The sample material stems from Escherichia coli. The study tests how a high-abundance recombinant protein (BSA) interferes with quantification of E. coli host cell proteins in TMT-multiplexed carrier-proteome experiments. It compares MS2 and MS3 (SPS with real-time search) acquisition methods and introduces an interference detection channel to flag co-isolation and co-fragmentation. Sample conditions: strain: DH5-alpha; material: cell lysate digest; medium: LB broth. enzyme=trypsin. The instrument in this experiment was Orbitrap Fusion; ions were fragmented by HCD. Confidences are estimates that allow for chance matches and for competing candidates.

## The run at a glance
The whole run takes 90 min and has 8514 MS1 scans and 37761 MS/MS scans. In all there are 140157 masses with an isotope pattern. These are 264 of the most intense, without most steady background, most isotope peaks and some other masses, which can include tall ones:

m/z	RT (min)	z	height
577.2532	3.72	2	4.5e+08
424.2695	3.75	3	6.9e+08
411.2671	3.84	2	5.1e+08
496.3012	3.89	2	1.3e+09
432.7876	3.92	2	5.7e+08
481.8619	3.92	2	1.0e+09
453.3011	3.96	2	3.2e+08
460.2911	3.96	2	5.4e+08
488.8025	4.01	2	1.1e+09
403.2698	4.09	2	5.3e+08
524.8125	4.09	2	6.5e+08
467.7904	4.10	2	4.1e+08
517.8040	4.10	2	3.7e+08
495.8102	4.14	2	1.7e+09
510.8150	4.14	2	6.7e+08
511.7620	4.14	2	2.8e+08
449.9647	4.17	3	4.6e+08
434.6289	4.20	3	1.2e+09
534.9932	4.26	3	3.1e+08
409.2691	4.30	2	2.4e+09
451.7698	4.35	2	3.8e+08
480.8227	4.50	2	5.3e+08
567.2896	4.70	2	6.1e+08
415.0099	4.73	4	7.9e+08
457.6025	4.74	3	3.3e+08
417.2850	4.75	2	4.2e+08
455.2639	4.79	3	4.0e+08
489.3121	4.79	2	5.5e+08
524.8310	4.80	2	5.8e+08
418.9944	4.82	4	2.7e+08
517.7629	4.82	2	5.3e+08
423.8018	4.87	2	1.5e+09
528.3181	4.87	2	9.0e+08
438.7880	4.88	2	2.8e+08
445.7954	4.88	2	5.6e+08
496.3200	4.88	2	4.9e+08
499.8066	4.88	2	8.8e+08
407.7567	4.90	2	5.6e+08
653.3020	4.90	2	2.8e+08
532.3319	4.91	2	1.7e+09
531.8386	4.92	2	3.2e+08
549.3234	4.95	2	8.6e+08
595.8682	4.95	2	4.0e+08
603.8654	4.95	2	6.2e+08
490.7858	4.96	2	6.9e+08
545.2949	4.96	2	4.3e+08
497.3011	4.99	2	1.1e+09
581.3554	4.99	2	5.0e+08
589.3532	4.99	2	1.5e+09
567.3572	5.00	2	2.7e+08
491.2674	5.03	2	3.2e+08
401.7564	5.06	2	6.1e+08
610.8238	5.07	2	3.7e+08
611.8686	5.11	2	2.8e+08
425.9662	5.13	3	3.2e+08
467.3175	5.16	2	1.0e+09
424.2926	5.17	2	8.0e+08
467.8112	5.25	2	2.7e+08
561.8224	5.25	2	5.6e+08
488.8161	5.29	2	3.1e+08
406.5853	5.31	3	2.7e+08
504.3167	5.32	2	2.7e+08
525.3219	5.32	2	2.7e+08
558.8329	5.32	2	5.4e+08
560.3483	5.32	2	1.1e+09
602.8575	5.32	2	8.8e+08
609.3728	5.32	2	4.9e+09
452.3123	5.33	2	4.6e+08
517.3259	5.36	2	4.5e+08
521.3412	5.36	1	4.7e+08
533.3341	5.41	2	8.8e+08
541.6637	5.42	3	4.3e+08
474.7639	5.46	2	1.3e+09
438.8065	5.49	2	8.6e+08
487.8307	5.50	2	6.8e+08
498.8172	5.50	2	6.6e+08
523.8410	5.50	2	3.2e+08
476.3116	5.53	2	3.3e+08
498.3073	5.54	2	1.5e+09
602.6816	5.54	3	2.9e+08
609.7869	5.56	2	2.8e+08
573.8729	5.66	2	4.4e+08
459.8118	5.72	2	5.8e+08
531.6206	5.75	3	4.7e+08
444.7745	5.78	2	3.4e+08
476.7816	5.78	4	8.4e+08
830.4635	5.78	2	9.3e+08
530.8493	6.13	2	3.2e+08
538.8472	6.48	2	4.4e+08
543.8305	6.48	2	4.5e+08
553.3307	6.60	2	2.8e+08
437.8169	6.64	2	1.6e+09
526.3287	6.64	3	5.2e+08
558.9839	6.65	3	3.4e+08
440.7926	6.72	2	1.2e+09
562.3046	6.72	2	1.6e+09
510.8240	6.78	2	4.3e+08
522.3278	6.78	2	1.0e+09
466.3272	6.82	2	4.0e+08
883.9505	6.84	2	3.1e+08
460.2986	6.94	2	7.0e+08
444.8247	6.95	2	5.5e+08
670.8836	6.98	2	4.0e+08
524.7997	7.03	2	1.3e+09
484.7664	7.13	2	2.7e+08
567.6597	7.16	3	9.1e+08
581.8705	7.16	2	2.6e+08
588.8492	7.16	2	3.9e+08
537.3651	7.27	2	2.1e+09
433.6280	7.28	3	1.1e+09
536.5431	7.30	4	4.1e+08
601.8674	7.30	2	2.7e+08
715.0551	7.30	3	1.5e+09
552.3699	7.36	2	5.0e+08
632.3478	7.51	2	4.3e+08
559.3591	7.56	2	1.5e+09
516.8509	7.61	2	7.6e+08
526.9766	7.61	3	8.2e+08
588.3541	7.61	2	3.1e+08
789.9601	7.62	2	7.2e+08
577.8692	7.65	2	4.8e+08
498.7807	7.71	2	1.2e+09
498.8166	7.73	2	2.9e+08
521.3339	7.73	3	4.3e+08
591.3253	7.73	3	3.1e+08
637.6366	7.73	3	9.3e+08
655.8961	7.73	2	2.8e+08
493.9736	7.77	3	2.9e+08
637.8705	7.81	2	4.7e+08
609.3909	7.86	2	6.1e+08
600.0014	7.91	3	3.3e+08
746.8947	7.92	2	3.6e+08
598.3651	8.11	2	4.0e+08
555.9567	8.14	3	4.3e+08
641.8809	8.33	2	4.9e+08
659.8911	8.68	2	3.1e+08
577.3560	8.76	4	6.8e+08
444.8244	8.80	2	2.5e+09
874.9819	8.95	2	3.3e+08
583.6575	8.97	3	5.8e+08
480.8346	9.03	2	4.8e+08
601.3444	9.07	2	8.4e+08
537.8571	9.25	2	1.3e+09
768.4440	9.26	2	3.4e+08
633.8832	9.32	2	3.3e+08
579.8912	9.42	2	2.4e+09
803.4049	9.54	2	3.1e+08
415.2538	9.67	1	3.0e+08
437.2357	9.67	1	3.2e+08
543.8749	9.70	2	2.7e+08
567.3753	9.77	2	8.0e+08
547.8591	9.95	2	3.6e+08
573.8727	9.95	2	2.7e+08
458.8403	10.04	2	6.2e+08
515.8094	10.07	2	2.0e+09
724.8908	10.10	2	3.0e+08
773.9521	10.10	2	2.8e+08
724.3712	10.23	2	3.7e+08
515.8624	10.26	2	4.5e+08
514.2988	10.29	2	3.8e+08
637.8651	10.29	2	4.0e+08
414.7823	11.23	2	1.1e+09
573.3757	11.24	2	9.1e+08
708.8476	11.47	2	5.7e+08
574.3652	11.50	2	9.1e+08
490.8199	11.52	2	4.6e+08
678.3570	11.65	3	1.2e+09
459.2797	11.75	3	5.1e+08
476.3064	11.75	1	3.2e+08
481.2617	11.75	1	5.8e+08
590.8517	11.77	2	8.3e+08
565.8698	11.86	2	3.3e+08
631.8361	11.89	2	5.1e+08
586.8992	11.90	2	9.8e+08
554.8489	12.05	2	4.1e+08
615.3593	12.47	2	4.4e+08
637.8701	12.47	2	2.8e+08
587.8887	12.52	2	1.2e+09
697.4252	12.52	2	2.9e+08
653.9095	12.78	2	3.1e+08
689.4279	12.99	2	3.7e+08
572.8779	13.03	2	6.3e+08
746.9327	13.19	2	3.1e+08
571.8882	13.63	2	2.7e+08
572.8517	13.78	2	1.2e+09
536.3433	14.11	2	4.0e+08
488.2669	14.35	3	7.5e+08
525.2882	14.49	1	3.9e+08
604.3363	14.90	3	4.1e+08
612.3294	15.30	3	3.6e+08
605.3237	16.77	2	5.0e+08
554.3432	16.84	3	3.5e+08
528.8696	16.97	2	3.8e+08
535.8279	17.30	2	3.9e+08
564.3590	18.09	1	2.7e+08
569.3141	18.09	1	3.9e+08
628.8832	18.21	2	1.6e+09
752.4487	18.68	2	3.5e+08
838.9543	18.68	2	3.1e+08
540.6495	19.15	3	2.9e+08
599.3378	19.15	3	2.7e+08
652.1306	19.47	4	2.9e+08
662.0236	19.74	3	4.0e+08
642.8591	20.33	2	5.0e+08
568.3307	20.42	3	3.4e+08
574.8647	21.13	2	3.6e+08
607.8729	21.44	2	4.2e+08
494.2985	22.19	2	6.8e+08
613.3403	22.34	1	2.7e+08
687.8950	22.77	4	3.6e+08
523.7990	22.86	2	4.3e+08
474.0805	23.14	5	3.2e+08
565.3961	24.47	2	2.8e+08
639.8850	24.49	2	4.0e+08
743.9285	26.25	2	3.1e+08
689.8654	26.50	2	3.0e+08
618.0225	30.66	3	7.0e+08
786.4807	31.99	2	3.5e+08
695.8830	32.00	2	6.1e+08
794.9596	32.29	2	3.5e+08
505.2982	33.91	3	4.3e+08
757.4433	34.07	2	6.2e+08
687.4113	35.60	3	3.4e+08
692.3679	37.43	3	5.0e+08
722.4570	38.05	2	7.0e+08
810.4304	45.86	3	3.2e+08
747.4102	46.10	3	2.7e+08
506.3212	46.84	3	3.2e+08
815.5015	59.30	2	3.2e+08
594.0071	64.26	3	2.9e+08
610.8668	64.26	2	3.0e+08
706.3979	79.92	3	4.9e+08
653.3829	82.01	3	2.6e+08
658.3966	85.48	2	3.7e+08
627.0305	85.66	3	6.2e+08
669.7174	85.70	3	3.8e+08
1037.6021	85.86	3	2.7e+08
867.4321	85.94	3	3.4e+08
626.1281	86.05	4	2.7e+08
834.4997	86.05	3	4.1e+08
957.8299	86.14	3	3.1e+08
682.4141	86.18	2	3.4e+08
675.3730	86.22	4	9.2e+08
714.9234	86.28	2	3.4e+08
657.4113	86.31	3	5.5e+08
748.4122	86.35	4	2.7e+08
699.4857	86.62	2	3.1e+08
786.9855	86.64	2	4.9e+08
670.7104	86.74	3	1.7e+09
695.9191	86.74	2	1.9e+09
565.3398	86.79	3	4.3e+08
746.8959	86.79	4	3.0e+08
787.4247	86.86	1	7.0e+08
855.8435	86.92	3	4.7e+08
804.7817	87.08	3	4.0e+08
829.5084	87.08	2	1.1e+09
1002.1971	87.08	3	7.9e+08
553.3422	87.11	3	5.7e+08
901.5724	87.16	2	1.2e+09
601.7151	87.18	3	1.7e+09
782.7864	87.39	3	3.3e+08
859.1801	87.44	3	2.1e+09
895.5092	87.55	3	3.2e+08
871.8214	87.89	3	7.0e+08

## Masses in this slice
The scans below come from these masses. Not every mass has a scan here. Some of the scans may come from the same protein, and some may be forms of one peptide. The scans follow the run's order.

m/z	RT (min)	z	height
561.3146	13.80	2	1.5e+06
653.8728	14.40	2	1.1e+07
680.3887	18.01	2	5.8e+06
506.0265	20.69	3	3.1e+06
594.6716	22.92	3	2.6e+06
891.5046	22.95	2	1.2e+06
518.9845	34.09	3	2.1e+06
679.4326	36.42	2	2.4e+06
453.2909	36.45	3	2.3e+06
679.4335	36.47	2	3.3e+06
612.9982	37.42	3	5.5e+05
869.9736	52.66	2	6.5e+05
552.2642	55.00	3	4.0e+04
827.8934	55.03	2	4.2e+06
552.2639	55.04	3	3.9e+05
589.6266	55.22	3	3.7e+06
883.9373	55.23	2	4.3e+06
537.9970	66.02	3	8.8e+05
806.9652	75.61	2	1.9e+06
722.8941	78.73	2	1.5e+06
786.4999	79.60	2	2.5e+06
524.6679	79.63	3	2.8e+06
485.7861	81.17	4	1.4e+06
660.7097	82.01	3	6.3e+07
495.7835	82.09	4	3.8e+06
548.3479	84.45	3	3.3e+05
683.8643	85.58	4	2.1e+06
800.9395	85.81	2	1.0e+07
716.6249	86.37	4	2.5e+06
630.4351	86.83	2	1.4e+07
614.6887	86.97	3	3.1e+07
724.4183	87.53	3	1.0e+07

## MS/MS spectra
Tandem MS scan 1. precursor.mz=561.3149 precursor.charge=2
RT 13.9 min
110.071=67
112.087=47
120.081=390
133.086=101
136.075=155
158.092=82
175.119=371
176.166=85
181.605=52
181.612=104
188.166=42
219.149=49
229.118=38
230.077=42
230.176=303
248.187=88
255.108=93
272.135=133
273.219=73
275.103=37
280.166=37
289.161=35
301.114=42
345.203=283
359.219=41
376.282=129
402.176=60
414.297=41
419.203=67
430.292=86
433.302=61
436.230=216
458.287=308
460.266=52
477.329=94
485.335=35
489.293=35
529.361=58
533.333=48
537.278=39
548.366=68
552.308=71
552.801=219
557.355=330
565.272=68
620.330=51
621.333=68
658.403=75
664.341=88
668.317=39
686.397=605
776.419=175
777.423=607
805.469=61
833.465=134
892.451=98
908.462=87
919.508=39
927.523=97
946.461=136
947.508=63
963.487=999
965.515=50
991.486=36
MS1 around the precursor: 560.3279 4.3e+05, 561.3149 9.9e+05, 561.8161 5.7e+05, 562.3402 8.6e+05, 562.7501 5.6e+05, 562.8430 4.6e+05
Proposed peptides:
* [TMT6plex]-DLVEFNR, 0.99
Labelled peaks: 112.087: Imm-R-NH3; 120.081: Imm-F; 158.092: y1-NH3; 175.119: y1; 229.118: internal VE; 272.135: y2-NH3; 289.161: y2; 345.203: b1; 419.203: y3-NH3; 430.292: a2; 436.230: y3; 458.287: b2; 529.361: a3; 552.308: precursor-H2O++; 552.801: precursor-NH3++; 557.355: b3; 565.272: y4; 658.403: a4; 664.341: y5; 686.397: b4; 777.423: y6; 805.469: a5; 833.465: b5; 919.508: a6; 947.508: b6

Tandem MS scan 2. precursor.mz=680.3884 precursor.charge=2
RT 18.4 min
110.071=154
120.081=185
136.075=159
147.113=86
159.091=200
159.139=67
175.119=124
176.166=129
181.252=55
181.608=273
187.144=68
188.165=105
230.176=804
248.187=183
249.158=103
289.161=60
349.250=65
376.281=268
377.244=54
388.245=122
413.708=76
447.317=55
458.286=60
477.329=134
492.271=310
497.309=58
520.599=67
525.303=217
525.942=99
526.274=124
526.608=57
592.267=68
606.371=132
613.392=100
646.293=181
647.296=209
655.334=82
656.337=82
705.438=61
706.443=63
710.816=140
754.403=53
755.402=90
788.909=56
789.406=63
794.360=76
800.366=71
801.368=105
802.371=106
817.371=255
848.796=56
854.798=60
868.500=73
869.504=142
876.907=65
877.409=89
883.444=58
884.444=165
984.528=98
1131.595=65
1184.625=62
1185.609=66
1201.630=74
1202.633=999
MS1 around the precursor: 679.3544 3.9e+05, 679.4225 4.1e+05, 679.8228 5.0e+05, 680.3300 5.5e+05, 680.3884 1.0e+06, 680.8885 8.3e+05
Proposed peptides:
* [TMT6plex]-FDYVETK[TMT6plex], 0.99
Labelled peaks: 120.081: Imm-F; 136.075: Imm-Y; 349.250: a1; 376.281: y1; 377.244: b1; 477.329: y2; 492.271: b2; 606.371: y3; 655.334: b3; 705.438: y4; 754.403: b4; 868.500: y5; 883.444: b5

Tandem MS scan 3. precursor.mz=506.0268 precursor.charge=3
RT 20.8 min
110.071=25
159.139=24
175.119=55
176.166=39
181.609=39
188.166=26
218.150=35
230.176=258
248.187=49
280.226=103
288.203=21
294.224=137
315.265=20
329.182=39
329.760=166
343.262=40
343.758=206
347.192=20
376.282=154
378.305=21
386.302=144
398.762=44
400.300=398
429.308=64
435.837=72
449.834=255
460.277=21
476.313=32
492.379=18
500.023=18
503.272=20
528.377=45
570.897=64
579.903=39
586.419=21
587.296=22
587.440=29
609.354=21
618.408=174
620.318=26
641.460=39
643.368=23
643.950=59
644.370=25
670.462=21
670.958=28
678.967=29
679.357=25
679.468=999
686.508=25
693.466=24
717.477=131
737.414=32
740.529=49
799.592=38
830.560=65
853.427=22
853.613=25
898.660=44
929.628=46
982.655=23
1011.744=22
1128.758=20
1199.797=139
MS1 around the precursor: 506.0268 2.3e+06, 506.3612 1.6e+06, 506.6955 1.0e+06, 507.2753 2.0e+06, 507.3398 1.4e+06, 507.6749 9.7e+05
Proposed peptides:
* [TMT6plex]-K[TMT6plex]VLVIEK[TMT6plex], 0.99
Labelled peaks: 294.224: b1++; 343.758: b2++; 376.282: y1; 400.300: b3++; 449.834: b4++; 500.023: precursor-H2O+++; 570.897: b6++; 587.440: b1; 618.408: y3; 686.508: b2; 717.477: y4; 799.592: b3; 830.560: y5; 898.660: b4; 929.628: y6; 1011.744: b5

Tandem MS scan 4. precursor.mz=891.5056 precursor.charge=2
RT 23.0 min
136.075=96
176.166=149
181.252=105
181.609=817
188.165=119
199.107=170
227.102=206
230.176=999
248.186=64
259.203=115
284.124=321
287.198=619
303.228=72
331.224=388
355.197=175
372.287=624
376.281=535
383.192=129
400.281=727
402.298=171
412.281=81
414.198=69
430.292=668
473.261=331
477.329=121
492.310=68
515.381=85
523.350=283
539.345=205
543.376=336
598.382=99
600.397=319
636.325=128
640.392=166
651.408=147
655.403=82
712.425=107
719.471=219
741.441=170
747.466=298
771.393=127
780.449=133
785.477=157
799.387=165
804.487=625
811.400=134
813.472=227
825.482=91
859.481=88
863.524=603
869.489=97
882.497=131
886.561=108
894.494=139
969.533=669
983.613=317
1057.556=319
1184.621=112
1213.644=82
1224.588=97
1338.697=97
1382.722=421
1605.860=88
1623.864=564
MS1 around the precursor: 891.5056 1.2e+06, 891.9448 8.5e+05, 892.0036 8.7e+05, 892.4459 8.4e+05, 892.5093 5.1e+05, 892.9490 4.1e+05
Proposed peptides:
* [TMT6plex]-AGDYYPPALQTK[TMT6plex], 0.90
Labelled peaks: 136.075: Imm-Y; 376.281: y1; 473.261: b3; 477.329: y2; 492.310: y7++; 636.325: b4; 771.393: a5; 799.387: b5; 882.497: precursor-H2O++; 886.561: y6; 983.613: y7

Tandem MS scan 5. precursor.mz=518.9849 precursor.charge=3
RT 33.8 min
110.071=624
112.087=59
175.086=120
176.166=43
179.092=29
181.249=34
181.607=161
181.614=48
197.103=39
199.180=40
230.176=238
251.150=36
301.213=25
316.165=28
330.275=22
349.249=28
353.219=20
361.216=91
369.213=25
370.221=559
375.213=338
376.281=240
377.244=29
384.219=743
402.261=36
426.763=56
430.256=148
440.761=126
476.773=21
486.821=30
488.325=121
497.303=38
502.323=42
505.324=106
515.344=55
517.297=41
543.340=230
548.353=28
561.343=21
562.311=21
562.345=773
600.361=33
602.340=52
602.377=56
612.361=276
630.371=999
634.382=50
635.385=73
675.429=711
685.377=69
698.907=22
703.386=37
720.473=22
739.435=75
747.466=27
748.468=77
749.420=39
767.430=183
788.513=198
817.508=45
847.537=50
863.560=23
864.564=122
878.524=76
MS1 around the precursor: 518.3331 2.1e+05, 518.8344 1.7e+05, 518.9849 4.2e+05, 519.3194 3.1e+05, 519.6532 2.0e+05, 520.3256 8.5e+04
Proposed peptides:
* [TMT6plex]-AELSHLLGEK[TMT6plex], 0.99
Labelled peaks: 110.071: Imm-H; 301.213: b1; 375.213: b5-H2O++; 376.281: y1; 384.219: b5++; 402.261: a2; 430.256: b2; 440.761: b6++; 497.303: b7++; 505.324: y2; 515.344: a3; 543.340: b3; 562.345: y3; 602.377: a4; 612.361: b4-H2O; 630.371: b4; 675.429: y4; 739.435: a5; 749.420: b5-H2O; 767.430: b5; 788.513: y5

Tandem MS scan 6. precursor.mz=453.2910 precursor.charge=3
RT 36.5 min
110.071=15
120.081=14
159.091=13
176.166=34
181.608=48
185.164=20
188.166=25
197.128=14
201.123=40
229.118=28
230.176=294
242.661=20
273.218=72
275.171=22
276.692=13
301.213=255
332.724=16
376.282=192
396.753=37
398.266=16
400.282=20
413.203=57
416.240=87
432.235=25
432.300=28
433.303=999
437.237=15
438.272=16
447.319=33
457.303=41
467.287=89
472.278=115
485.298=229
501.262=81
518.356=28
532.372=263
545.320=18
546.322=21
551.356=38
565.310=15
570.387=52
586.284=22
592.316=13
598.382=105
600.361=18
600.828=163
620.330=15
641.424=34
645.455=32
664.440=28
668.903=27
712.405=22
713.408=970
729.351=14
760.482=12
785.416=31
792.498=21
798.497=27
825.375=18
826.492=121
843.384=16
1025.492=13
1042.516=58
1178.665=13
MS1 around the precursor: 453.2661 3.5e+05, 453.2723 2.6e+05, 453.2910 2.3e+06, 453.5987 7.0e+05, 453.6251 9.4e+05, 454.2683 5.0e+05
Proposed peptides:
* [TMT6plex]-APSLDLVGK[TMT6plex], 0.99
Labelled peaks: 273.218: a1; 301.213: b1; 376.282: y1; 398.266: b2; 433.303: y2; 457.303: a3; 467.287: b3-H2O; 485.298: b3; 532.372: y3; 570.387: a4; 598.382: b4; 645.455: y4; 713.408: b5; 760.482: y5; 798.497: a6; 826.492: b6

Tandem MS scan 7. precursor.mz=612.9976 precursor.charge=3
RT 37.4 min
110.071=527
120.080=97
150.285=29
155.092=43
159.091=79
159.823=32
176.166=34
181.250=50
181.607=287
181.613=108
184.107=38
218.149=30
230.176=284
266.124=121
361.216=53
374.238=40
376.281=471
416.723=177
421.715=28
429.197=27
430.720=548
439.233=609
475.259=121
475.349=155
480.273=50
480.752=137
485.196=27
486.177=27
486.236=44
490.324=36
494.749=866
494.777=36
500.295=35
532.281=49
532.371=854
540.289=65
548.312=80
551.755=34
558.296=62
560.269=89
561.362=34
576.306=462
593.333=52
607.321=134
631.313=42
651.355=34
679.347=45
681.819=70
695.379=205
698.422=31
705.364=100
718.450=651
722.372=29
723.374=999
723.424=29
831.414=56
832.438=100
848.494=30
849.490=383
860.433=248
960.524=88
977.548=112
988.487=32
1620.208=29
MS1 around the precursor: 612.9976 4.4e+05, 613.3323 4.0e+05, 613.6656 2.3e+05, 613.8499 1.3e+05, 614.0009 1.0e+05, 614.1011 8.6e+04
Proposed peptides:
* [TMT6plex]-MNTFHQMWGVK[TMT6plex], 0.99
Labelled peaks: 110.071: Imm-H; 120.080: Imm-F; 159.091: Imm-W; 266.124: internal HQ; 361.216: b1; 376.281: y1; 421.715: b5-H2O++; 430.720: b5++; 475.259: b2; 475.349: y2; 486.236: b6-NH3++; 494.749: b6++; 532.371: y3; 548.312: a3; 551.755: b7-NH3++; 558.296: b3-H2O; 560.269: b7++; 576.306: b3; 607.321: precursor-NH3+++; 681.819: b9++; 695.379: a4; 705.364: b4-H2O; 718.450: y4; 723.374: b4; 832.438: a5; 849.490: y5; 860.433: b5; 960.524: y6-NH3; 977.548: y6; 988.487: b6

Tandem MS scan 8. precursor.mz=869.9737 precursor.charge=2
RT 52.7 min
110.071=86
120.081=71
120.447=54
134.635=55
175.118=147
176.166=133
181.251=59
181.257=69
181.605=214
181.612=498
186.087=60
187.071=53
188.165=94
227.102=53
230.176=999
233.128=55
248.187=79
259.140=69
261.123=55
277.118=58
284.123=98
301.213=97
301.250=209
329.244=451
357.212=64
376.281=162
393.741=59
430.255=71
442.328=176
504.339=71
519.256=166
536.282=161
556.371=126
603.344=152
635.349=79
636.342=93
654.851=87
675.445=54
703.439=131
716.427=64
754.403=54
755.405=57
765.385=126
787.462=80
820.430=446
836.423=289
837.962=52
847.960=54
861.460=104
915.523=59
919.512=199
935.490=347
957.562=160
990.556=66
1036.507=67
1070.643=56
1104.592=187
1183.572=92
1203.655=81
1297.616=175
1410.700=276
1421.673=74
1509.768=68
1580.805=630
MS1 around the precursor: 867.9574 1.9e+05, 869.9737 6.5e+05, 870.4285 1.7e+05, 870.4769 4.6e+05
Proposed peptides:
* [TMT6plex]-VINFTDANVPYTR, 0.99
Labelled peaks: 120.081: Imm-F; 175.118: y1; 259.140: y2-NH3; 301.250: a1; 329.244: b1; 442.328: b2; 519.256: y4-NH3; 536.282: y4; 556.371: b3; 635.349: y5; 703.439: b4; 787.462: b5-NH3; 820.430: y7; 861.460: precursor-NH3++; 919.512: b6; 990.556: b7; 1036.507: y9; 1104.592: b8; 1183.572: y10; 1203.655: b9; 1297.616: y11; 1410.700: y12

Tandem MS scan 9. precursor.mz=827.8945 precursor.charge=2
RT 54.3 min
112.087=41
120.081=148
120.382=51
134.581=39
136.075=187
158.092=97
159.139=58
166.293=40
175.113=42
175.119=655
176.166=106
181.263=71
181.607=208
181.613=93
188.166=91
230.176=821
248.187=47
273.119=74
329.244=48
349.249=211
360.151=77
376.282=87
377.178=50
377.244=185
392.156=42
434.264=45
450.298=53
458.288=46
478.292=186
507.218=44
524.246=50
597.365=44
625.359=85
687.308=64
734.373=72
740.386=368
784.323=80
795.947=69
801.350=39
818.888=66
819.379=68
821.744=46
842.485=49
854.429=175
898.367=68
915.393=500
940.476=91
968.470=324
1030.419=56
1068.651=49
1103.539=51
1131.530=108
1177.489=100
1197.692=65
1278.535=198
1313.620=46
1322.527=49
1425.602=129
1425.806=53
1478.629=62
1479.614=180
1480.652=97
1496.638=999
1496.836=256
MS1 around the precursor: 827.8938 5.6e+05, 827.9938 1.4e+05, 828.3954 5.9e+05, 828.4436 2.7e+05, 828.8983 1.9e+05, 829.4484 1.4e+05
Proposed peptides:
* [TMT6plex]-FTFDNNYFSDR, 0.99
Labelled peaks: 112.087: Imm-R-NH3; 120.081: Imm-F; 136.075: Imm-Y; 158.092: y1-NH3; 175.119: y1; 273.119: y2-NH3; 360.151: y3-NH3; 377.178: y3; 392.156: internal NNY; 478.292: b2; 507.218: y4-NH3; 524.246: y4; 597.365: a3; 625.359: b3; 687.308: y5; 740.386: b4; 784.323: y6-NH3; 801.350: y6; 818.888: precursor-H2O++; 819.379: precursor-NH3++; 854.429: b5; 898.367: y7-NH3; 915.393: y7; 940.476: a6; 968.470: b6; 1030.419: y8; 1103.539: a7; 1131.530: b7; 1177.489: y9; 1278.535: y10; 1480.652: b10

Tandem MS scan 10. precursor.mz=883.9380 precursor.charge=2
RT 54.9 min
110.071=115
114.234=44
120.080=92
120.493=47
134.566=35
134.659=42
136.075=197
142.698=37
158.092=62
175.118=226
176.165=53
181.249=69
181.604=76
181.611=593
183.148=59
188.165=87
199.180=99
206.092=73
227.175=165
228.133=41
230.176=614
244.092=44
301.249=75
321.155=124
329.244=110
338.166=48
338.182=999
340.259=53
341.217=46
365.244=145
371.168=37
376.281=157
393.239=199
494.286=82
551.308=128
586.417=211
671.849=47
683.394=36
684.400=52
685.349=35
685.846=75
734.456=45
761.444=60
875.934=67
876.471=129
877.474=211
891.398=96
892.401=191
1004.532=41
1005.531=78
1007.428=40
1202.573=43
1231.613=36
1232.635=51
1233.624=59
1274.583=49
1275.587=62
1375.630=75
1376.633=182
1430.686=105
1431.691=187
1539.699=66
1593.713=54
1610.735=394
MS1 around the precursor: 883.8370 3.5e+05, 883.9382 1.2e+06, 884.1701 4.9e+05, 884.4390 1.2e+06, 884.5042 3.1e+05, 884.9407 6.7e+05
Proposed peptides:
* [TMT6plex]-YTGPIDQYFDYR, 0.99
Labelled peaks: 120.080: Imm-F; 136.075: Imm-Y; 158.092: y1-NH3; 175.118: y1; 321.155: y2-NH3; 338.182: y2; 365.244: a1; 393.239: b1; 494.286: b2; 551.308: b3; 761.444: b5; 876.471: b6; 891.398: y6; 1004.532: b7

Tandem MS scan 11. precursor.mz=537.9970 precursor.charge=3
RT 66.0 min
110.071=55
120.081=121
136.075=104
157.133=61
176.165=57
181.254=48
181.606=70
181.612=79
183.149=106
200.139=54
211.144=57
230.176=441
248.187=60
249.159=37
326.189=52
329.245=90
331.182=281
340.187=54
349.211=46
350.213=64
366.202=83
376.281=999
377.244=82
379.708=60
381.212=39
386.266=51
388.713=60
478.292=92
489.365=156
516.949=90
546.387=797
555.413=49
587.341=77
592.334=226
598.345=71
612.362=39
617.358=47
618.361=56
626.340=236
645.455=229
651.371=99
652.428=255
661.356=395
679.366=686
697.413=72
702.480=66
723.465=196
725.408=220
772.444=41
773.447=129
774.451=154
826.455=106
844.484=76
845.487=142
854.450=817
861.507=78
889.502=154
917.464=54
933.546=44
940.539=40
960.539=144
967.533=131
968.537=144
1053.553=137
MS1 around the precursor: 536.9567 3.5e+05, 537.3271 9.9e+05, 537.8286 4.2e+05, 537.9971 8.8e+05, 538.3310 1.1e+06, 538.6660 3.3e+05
Proposed peptides:
* [TMT6plex]-FTNSPLAIYK[TMT6plex], 0.90
Labelled peaks: 120.081: Imm-F; 136.075: Imm-Y; 376.281: y1; 377.244: b1; 478.292: b2; 592.334: b3; 618.361: y9++; 651.371: a4; 652.428: y3; 661.356: b4-H2O; 679.366: b4; 723.465: y4; 861.507: a6; 889.502: b6; 960.539: b7

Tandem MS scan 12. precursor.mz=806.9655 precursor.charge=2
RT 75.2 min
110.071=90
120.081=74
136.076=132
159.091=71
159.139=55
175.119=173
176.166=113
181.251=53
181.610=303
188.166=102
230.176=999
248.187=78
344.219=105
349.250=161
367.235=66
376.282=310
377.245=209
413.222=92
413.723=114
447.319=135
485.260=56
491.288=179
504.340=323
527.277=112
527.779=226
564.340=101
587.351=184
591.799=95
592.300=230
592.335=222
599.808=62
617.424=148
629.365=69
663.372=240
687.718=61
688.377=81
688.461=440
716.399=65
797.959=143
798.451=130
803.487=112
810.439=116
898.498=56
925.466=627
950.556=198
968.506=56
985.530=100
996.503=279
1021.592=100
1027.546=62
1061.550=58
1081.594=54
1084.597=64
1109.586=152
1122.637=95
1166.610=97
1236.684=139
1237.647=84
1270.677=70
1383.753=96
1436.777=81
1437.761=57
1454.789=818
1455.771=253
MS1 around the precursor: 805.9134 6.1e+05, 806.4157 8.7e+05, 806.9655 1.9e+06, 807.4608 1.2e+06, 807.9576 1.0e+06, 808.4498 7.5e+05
Proposed peptides:
* [TMT6plex]-FNTAFDALGAK[TMT6plex], 0.99
Labelled peaks: 120.081: Imm-F; 349.250: a1; 376.282: y1; 377.245: b1; 447.319: y2; 491.288: b2; 504.340: y3; 564.340: a3; 592.335: b3; 617.424: y4; 663.372: b4; 688.461: y5; 797.959: precursor-H2O++; 798.451: precursor-NH3++; 803.487: y6; 810.439: b5; 925.466: b6; 950.556: y7; 968.506: a7; 996.503: b7; 1021.592: y8; 1081.594: a8; 1109.586: b8; 1122.637: y9; 1166.610: b9; 1236.684: y10; 1237.647: b10

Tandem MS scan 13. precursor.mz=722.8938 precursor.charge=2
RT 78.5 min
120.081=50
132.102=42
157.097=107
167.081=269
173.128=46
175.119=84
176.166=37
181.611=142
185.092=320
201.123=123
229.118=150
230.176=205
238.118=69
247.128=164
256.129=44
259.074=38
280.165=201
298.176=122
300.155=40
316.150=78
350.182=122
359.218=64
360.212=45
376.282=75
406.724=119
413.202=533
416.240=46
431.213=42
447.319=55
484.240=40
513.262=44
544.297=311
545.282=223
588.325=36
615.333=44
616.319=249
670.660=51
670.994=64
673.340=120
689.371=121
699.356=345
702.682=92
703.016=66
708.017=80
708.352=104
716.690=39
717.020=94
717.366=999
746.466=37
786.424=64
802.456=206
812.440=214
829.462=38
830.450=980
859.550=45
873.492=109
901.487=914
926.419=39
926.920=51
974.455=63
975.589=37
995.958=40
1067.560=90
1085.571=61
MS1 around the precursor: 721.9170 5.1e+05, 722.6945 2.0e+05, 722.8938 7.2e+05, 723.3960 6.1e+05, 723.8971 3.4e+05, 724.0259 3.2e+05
Proposed peptides:
* [TMT6plex]-EGEATLAPSLDL, 0.99
Labelled peaks: 132.102: y1; 157.097: internal PS-CO; 167.081: internal PS-H2O; 173.128: internal SL-CO; 185.092: internal PS; 201.123: internal SL; 229.118: y2-H2O; 238.118: internal APS-H2O; 247.128: y2; 256.129: internal APS; 280.165: internal PSL-H2O; 298.176: internal PSL; 316.150: internal SLD; 359.218: b1; 360.212: y3; 413.202: internal PSLD; 416.240: b2; 544.297: y5; 545.282: b3; 588.325: a4; 615.333: y6; 616.319: b4; 689.371: a5; 699.356: b5-H2O; 717.366: b5; 802.456: a6; 812.440: b6-H2O; 829.462: y8; 830.450: b6; 873.492: a7; 901.487: b7; 1067.560: b9-H2O; 1085.571: b9

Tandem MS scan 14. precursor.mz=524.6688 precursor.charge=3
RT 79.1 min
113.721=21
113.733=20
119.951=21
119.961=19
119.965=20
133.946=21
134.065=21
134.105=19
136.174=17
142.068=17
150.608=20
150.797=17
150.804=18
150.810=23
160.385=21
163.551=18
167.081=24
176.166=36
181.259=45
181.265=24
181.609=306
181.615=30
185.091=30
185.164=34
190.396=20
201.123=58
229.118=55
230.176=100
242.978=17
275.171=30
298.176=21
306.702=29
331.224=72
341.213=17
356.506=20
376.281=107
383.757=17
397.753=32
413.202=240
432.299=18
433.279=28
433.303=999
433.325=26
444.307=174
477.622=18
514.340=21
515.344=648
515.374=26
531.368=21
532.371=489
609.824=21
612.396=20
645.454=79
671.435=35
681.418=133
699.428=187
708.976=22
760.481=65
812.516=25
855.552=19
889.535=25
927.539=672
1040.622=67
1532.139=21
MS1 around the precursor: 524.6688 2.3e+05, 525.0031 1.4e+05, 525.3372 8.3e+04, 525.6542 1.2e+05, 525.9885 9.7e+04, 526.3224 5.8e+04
Relative to scan 6, the neutral mass is about 214.13 Da heavier. Recurring here: that scan's y1, y2, y3, y4 and y5. Shifted by that mass: that scan's b1 to 515.344 (b3 here), b2 to 612.396 (b4 here), b3 to 699.428 (b5 here), b4 to 812.516 (b6 here), b5 to 927.539 (b7 here).
Proposed peptides:
* [TMT6plex]-TLAPSLDLVGK[TMT6plex], 0.99
Labelled peaks: 331.224: b1; 376.281: y1; 433.303: y2; 444.307: b2; 515.344: b3; 532.371: y3; 612.396: b4; 645.454: y4; 671.435: a5; 681.418: b5-H2O; 699.428: b5; 760.481: y5; 812.516: b6; 855.552: y6-H2O; 927.539: b7; 1040.622: b8

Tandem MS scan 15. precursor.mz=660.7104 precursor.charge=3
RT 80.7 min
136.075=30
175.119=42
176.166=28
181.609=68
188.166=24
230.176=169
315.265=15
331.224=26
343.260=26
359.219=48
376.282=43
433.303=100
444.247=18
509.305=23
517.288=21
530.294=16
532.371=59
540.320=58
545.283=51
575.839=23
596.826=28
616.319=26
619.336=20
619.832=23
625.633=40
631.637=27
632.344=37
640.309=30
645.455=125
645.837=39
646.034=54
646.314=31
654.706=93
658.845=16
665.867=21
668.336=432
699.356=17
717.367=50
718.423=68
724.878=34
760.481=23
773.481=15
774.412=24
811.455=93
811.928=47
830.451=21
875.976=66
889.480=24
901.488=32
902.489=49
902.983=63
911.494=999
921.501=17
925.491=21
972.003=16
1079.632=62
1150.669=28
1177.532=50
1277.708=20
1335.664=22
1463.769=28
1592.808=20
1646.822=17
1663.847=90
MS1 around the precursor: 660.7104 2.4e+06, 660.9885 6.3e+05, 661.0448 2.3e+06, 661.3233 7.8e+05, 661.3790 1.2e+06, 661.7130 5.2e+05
Against scan 14, this peptide measures about 408.12 Da heavier. Recurring here: scan 14's y1, y2, y3 and y4. Shifted by that mass: that scan's b7 to 1335.664 (b11 here).
Proposed peptides:
* [TMT6plex]-EGEATLAPSLDLVGK[TMT6plex] plus a sodium ion in place of a proton (+21.982 Da), site not determined, 0.90
Labelled peaks: 331.224: a1; 359.219: b1; 376.282: y1; 433.303: y2; 517.288: a3; 532.371: y3; 540.320: y8++; 545.283: b3; 575.839: y9++; 616.319: b4; 645.455: y4; 654.706: precursor-H2O+++; 699.356: b5-H2O; 717.367: b5; 718.423: y12++; 811.455: y14++; 830.451: b6; 901.488: b7; 1079.632: y8; 1150.669: y9; 1335.664: b11

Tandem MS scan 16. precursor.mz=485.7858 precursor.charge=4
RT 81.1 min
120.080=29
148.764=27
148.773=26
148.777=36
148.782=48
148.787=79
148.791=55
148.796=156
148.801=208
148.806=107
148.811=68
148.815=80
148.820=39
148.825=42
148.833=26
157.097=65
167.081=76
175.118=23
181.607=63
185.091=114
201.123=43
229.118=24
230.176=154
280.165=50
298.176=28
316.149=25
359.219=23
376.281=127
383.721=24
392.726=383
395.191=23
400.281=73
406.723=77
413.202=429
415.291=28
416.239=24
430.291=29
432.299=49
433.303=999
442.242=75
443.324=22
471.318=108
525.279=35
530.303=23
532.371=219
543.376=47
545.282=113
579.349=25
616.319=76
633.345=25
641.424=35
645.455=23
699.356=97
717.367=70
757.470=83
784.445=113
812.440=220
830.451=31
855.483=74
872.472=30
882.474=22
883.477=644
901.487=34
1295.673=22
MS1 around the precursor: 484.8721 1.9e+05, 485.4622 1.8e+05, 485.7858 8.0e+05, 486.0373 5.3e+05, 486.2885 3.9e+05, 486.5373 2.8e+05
Proposed peptides: no peptide assigned

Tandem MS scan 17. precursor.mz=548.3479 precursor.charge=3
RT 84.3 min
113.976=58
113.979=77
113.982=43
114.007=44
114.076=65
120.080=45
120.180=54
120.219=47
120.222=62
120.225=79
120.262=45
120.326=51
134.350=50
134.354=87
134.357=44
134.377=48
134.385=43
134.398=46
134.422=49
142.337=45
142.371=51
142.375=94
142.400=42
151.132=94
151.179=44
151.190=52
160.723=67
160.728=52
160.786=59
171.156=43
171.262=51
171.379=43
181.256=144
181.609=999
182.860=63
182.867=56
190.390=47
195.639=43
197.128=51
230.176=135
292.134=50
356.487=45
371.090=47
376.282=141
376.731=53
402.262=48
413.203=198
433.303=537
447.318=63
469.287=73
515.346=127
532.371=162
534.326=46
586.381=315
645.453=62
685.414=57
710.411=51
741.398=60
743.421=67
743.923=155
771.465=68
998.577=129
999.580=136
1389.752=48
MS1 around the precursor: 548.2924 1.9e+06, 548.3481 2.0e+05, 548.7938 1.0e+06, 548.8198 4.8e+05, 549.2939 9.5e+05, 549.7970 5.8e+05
Relative to scan 14, the neutral mass is about 71.04 Da heavier. Shared peaks include scan 14's y1, y2, y3 and y4. Moved by the same mass: that scan's b1 to 402.262 (b2 here), b2 to 515.346 (b3 here), b3 to 586.381 (b4 here), b7 to 998.577 (b8 here).
Proposed peptides:
* [TMT6plex]-ATLAPSLDLVGK[TMT6plex], 0.99
Labelled peaks: 376.282: y1; 402.262: b2; 433.303: y2; 515.346: b3; 532.371: y3; 586.381: b4; 645.453: y4; 998.577: b8; 999.580: b8 M+1

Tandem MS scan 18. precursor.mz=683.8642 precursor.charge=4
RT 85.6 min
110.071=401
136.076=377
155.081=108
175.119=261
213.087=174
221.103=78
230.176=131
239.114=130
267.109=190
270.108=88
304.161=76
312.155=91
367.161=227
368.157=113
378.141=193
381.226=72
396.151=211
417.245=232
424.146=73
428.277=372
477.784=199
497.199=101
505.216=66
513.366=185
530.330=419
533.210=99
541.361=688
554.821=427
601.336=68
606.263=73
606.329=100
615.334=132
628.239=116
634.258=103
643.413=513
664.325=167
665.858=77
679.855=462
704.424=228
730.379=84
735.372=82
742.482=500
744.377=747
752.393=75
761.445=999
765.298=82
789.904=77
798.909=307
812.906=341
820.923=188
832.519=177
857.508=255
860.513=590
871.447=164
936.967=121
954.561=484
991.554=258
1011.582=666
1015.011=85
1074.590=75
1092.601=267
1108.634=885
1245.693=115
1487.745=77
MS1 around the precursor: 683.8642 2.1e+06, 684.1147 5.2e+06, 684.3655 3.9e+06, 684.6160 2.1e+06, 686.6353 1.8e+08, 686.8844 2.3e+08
Proposed peptides:
* [TMT6plex]-PTIYGVMTHEEHPGPDVLLLER, 0.99
Labelled peaks: 110.071: Imm-H; 136.076: Imm-Y; 155.081: internal PG; 175.119: y1; 213.087: internal PD; 221.103: internal TH-H2O; 239.114: internal TH; 267.109: internal HE; 270.108: internal GPD; 304.161: y2; 312.155: internal PDV; 367.161: internal PGPD; 368.157: internal THE; 378.141: internal HEE-H2O; 396.151: internal HEE; 417.245: y3; 477.784: y8++; 497.199: internal THEE; 530.330: y4; 533.210: internal HEEH; 554.821: y10++; 606.329: b9-H2O++; 615.334: b9++; 643.413: y5; 664.325: b16+++; 679.855: b10++; 704.424: b4; 735.372: b11-H2O++; 742.482: y6; 744.377: b11++; 752.393: y13++; 761.445: b5; 812.906: b12++; 820.923: y14++; 857.508: y7; 860.513: b6; 871.447: y15++; 936.967: y16++; 954.561: y8; 991.554: b7; 1011.582: y9; 1015.011: y18++; 1074.590: b8-H2O; 1092.601: b8; 1108.634: y10; 1245.693: y11; 1487.745: b11

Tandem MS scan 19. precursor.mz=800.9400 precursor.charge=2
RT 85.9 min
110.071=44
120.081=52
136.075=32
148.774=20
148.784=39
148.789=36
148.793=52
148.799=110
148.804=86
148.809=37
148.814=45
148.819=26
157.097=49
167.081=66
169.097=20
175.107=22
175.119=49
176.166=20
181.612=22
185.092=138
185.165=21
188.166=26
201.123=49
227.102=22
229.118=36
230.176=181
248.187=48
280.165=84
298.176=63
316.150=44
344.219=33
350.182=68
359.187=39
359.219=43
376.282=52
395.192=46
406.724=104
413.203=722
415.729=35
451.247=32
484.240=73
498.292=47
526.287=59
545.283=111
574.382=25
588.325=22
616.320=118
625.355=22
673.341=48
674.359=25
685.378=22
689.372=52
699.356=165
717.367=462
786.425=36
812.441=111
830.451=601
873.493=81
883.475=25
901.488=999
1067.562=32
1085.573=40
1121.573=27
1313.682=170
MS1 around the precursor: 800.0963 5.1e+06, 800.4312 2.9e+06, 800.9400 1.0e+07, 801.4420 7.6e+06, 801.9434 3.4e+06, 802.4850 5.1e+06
Against scan 13, this peptide measures about 156.09 Da heavier. The peaks in common include that scan's b1, b3, b4, b5, b6, b7 and b9.
Proposed peptides:
* [TMT6plex]-EGEATLAPSLDLVG, 0.99
Labelled peaks: 157.097: y2-H2O; 167.081: internal PS-H2O; 169.097: internal AP; 175.107: y2; 185.092: internal PS; 201.123: internal SL; 229.118: internal LD; 280.165: internal PSL-H2O; 298.176: internal PSL; 316.150: internal SLD; 359.219: b1; 413.203: internal PSLD; 498.292: y5-H2O; 526.287: internal PSLDL; 545.283: b3; 588.325: a4; 616.320: b4; 625.355: internal PSLDLV; 689.372: a5; 699.356: b5-H2O; 717.367: b5; 812.441: b6-H2O; 830.451: b6; 873.493: a7; 883.475: b7-H2O; 901.488: b7; 1067.562: b9-H2O; 1085.573: b9; 1313.682: b11

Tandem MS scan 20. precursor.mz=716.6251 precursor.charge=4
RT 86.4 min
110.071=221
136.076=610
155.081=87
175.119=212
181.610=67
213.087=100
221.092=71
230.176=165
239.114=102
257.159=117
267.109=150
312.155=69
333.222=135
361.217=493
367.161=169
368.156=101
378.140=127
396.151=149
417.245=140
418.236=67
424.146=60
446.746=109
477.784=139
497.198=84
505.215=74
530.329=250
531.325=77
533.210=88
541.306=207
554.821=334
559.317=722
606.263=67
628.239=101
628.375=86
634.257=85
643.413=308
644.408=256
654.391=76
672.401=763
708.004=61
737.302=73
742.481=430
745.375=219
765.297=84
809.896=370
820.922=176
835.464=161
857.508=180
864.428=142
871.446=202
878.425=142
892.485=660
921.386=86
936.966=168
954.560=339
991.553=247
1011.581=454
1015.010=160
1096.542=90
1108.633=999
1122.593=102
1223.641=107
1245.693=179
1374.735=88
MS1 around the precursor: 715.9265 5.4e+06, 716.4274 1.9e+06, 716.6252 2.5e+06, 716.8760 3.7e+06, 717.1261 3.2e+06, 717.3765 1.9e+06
Compared with scan 18, this peptide measures about 131.04 Da heavier. Recurring here: scan 18's y9, y10, y10++, y11, y14++, y15++, y16++ and y18++. Shifted by that mass: that scan's b4 to 835.464 (b5 here), b5 to 892.485 (b6 here), b6 to 991.553 (b7 here), b7 to 1122.593 (b8 here), b8 to 1223.641 (b9 here).
Proposed peptides:
* [TMT6plex]-MPTIYGVMTHEEHPGPDVLLLER, 0.99
Labelled peaks: 110.071: Imm-H; 136.076: Imm-Y; 155.081: internal PG; 175.119: y1; 213.087: internal PD; 221.092: internal YG; 239.114: internal TH; 267.109: internal HE; 312.155: internal PDV; 367.161: internal PGPD; 368.156: internal THE; 378.140: internal HEE-H2O; 396.151: internal HEE; 417.245: y3; 477.784: y8++; 497.198: internal THEE; 530.329: y4; 533.210: internal HEEH; 554.821: y10++; 643.413: y5; 654.391: b4-H2O; 672.401: b4; 708.004: b17+++; 742.481: y6; 745.375: b11++; 809.896: b12++; 820.922: y14++; 835.464: b5; 857.508: y7; 871.446: y15++; 878.425: b13++; 892.485: b6; 936.966: y16++; 954.560: y8; 991.553: b7; 1011.581: y9; 1015.010: y18++; 1096.542: y19++; 1108.633: y10; 1122.593: b8; 1223.641: b9; 1245.693: y11; 1374.735: y12

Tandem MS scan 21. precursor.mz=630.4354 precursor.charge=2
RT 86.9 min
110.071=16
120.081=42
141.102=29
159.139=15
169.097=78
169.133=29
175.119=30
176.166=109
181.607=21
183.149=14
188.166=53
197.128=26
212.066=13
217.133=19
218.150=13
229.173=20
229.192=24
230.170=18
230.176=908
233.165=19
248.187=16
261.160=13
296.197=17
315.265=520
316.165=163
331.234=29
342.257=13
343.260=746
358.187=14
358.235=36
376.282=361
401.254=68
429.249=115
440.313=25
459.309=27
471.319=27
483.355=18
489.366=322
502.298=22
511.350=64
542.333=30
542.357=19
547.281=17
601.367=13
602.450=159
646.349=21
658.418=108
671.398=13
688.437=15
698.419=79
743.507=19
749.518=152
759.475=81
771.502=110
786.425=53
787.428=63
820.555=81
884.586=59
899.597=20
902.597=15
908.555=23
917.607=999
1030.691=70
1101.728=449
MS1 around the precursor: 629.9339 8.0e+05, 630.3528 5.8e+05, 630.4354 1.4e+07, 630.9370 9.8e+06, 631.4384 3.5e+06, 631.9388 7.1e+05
Proposed peptides:
* [TMT6plex]-LPAFIIK[TMT6plex], 0.99
Labelled peaks: 120.081: Imm-F; 141.102: internal PA-CO; 169.097: internal PA; 233.165: internal FI-CO; 261.160: internal FI; 315.265: a1; 343.260: b1; 376.282: y1; 440.313: b2; 459.309: y6++; 483.355: a3; 489.366: y2; 511.350: b3; 602.450: y3; 658.418: b4; 743.507: a5; 749.518: y4; 771.502: b5; 820.555: y5; 884.586: b6; 917.607: y6

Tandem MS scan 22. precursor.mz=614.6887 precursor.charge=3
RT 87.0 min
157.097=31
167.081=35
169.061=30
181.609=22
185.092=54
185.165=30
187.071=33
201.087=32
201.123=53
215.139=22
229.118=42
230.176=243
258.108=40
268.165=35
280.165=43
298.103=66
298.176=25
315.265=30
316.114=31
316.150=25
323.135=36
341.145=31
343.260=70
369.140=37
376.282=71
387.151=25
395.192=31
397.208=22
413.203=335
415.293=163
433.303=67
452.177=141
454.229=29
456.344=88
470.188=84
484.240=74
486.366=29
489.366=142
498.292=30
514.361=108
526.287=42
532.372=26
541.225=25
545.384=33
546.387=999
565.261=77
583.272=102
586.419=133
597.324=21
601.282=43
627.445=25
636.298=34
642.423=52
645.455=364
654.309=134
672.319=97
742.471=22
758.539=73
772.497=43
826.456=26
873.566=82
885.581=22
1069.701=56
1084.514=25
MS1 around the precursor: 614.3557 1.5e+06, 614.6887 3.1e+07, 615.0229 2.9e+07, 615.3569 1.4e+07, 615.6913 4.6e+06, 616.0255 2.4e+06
Proposed peptides:
* EGEATLAPSLDLVGK[TMT6plex]I, 0.99
Labelled peaks: 157.097: internal VG; 167.081: internal PS-H2O; 169.061: b2-H2O; 185.092: internal PS; 187.071: b2; 201.087: internal EA; 201.123: internal SL; 215.139: internal TL; 229.118: internal LD; 258.108: internal GEA; 280.165: internal PSL-H2O; 298.103: b3-H2O; 298.176: internal PSL; 316.114: b3; 316.150: internal SLD; 369.140: b4-H2O; 387.151: b4; 413.203: internal PSLD; 470.188: b5-H2O; 526.287: internal PSLDL; 583.272: b6-H2O; 601.282: b6; 645.455: y4; 654.309: b7-H2O; 672.319: b7; 758.539: y5; 873.566: y6; 1084.514: b11

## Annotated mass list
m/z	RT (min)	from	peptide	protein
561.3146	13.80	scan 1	[TMT6plex]-DLVEFNR	glf
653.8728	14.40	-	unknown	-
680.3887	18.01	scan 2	[TMT6plex]-FDYVETK[TMT6plex]	glf
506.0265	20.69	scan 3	[TMT6plex]-K[TMT6plex]VLVIEK[TMT6plex]	glf
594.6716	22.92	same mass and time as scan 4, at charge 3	[TMT6plex]-AGDYYPPALQTK[TMT6plex]	yqjG
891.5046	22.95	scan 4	[TMT6plex]-AGDYYPPALQTK[TMT6plex]	yqjG
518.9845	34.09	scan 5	[TMT6plex]-AELSHLLGEK[TMT6plex]	ycbJ
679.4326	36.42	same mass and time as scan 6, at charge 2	[TMT6plex]-APSLDLVGK[TMT6plex]	ahpC
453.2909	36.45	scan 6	[TMT6plex]-APSLDLVGK[TMT6plex]	ahpC
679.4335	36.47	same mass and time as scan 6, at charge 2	[TMT6plex]-APSLDLVGK[TMT6plex]	ahpC
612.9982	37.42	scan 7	[TMT6plex]-MNTFHQMWGVK[TMT6plex]	glf
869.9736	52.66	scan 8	[TMT6plex]-VINFTDANVPYTR	glf
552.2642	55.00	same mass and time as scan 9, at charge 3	[TMT6plex]-FTFDNNYFSDR	glf
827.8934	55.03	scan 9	[TMT6plex]-FTFDNNYFSDR	glf
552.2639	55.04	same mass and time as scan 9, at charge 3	[TMT6plex]-FTFDNNYFSDR	glf
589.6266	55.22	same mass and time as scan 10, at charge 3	[TMT6plex]-YTGPIDQYFDYR	glf
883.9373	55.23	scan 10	[TMT6plex]-YTGPIDQYFDYR	glf
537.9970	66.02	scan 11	[TMT6plex]-FTNSPLAIYK[TMT6plex]	glf
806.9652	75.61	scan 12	[TMT6plex]-FNTAFDALGAK[TMT6plex]	yqjG
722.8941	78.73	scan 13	[TMT6plex]-EGEATLAPSLDL	ahpC
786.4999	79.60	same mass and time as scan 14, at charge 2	[TMT6plex]-TLAPSLDLVGK[TMT6plex]	ahpC
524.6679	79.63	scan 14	[TMT6plex]-TLAPSLDLVGK[TMT6plex]	ahpC
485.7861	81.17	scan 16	unknown	-
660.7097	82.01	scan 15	[TMT6plex]-EGEATLAPSLDLVGK[TMT6plex] with a sodium ion in place of a proton (+21.982 Da) (unlocalised)	ahpC
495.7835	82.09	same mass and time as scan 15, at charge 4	[TMT6plex]-EGEATLAPSLDLVGK[TMT6plex], carrying a sodium ion in place of a proton (+21.982 Da) at an undetermined site	ahpC
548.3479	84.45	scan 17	[TMT6plex]-ATLAPSLDLVGK[TMT6plex]	ahpC
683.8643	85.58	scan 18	[TMT6plex]-PTIYGVMTHEEHPGPDVLLLER	ycbJ
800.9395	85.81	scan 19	[TMT6plex]-EGEATLAPSLDLVG	ahpC
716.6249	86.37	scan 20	[TMT6plex]-MPTIYGVMTHEEHPGPDVLLLER	ycbJ
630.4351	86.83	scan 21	[TMT6plex]-LPAFIIK[TMT6plex]	glf
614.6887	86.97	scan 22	EGEATLAPSLDLVGK[TMT6plex]I	ahpC
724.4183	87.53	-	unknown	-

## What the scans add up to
- Scans 1, 2, 3, 7, 8, 9, 10, 11 and 21: 9 peptides of UDP-galactopyranose mutase (glf, P37747). These scans cover residues 26-32, 71-87, 97-107, 163-169, 175-185, 229-240, 266-278 and 285-291 of its 367 residues.
- Scans 4 and 12: 2 peptides of Glutathionyl-hydroquinone reductase YqjG (yqjG, P42620). These scans cover residues 156-178 of its 328 residues.
- Scans 5, 18 and 20: 3 peptides of Uncharacterized protein YcbJ (ycbJ, P0AB04). These scans cover residues 6-15 and 72-94 of its 297 residues.
- Scans 6, 13, 14, 15, 17, 19 and 22: 7 peptides of Alkyl hydroperoxide reductase C (ahpC, P0AE10). These scans cover residues 172-187 of its 187 residues.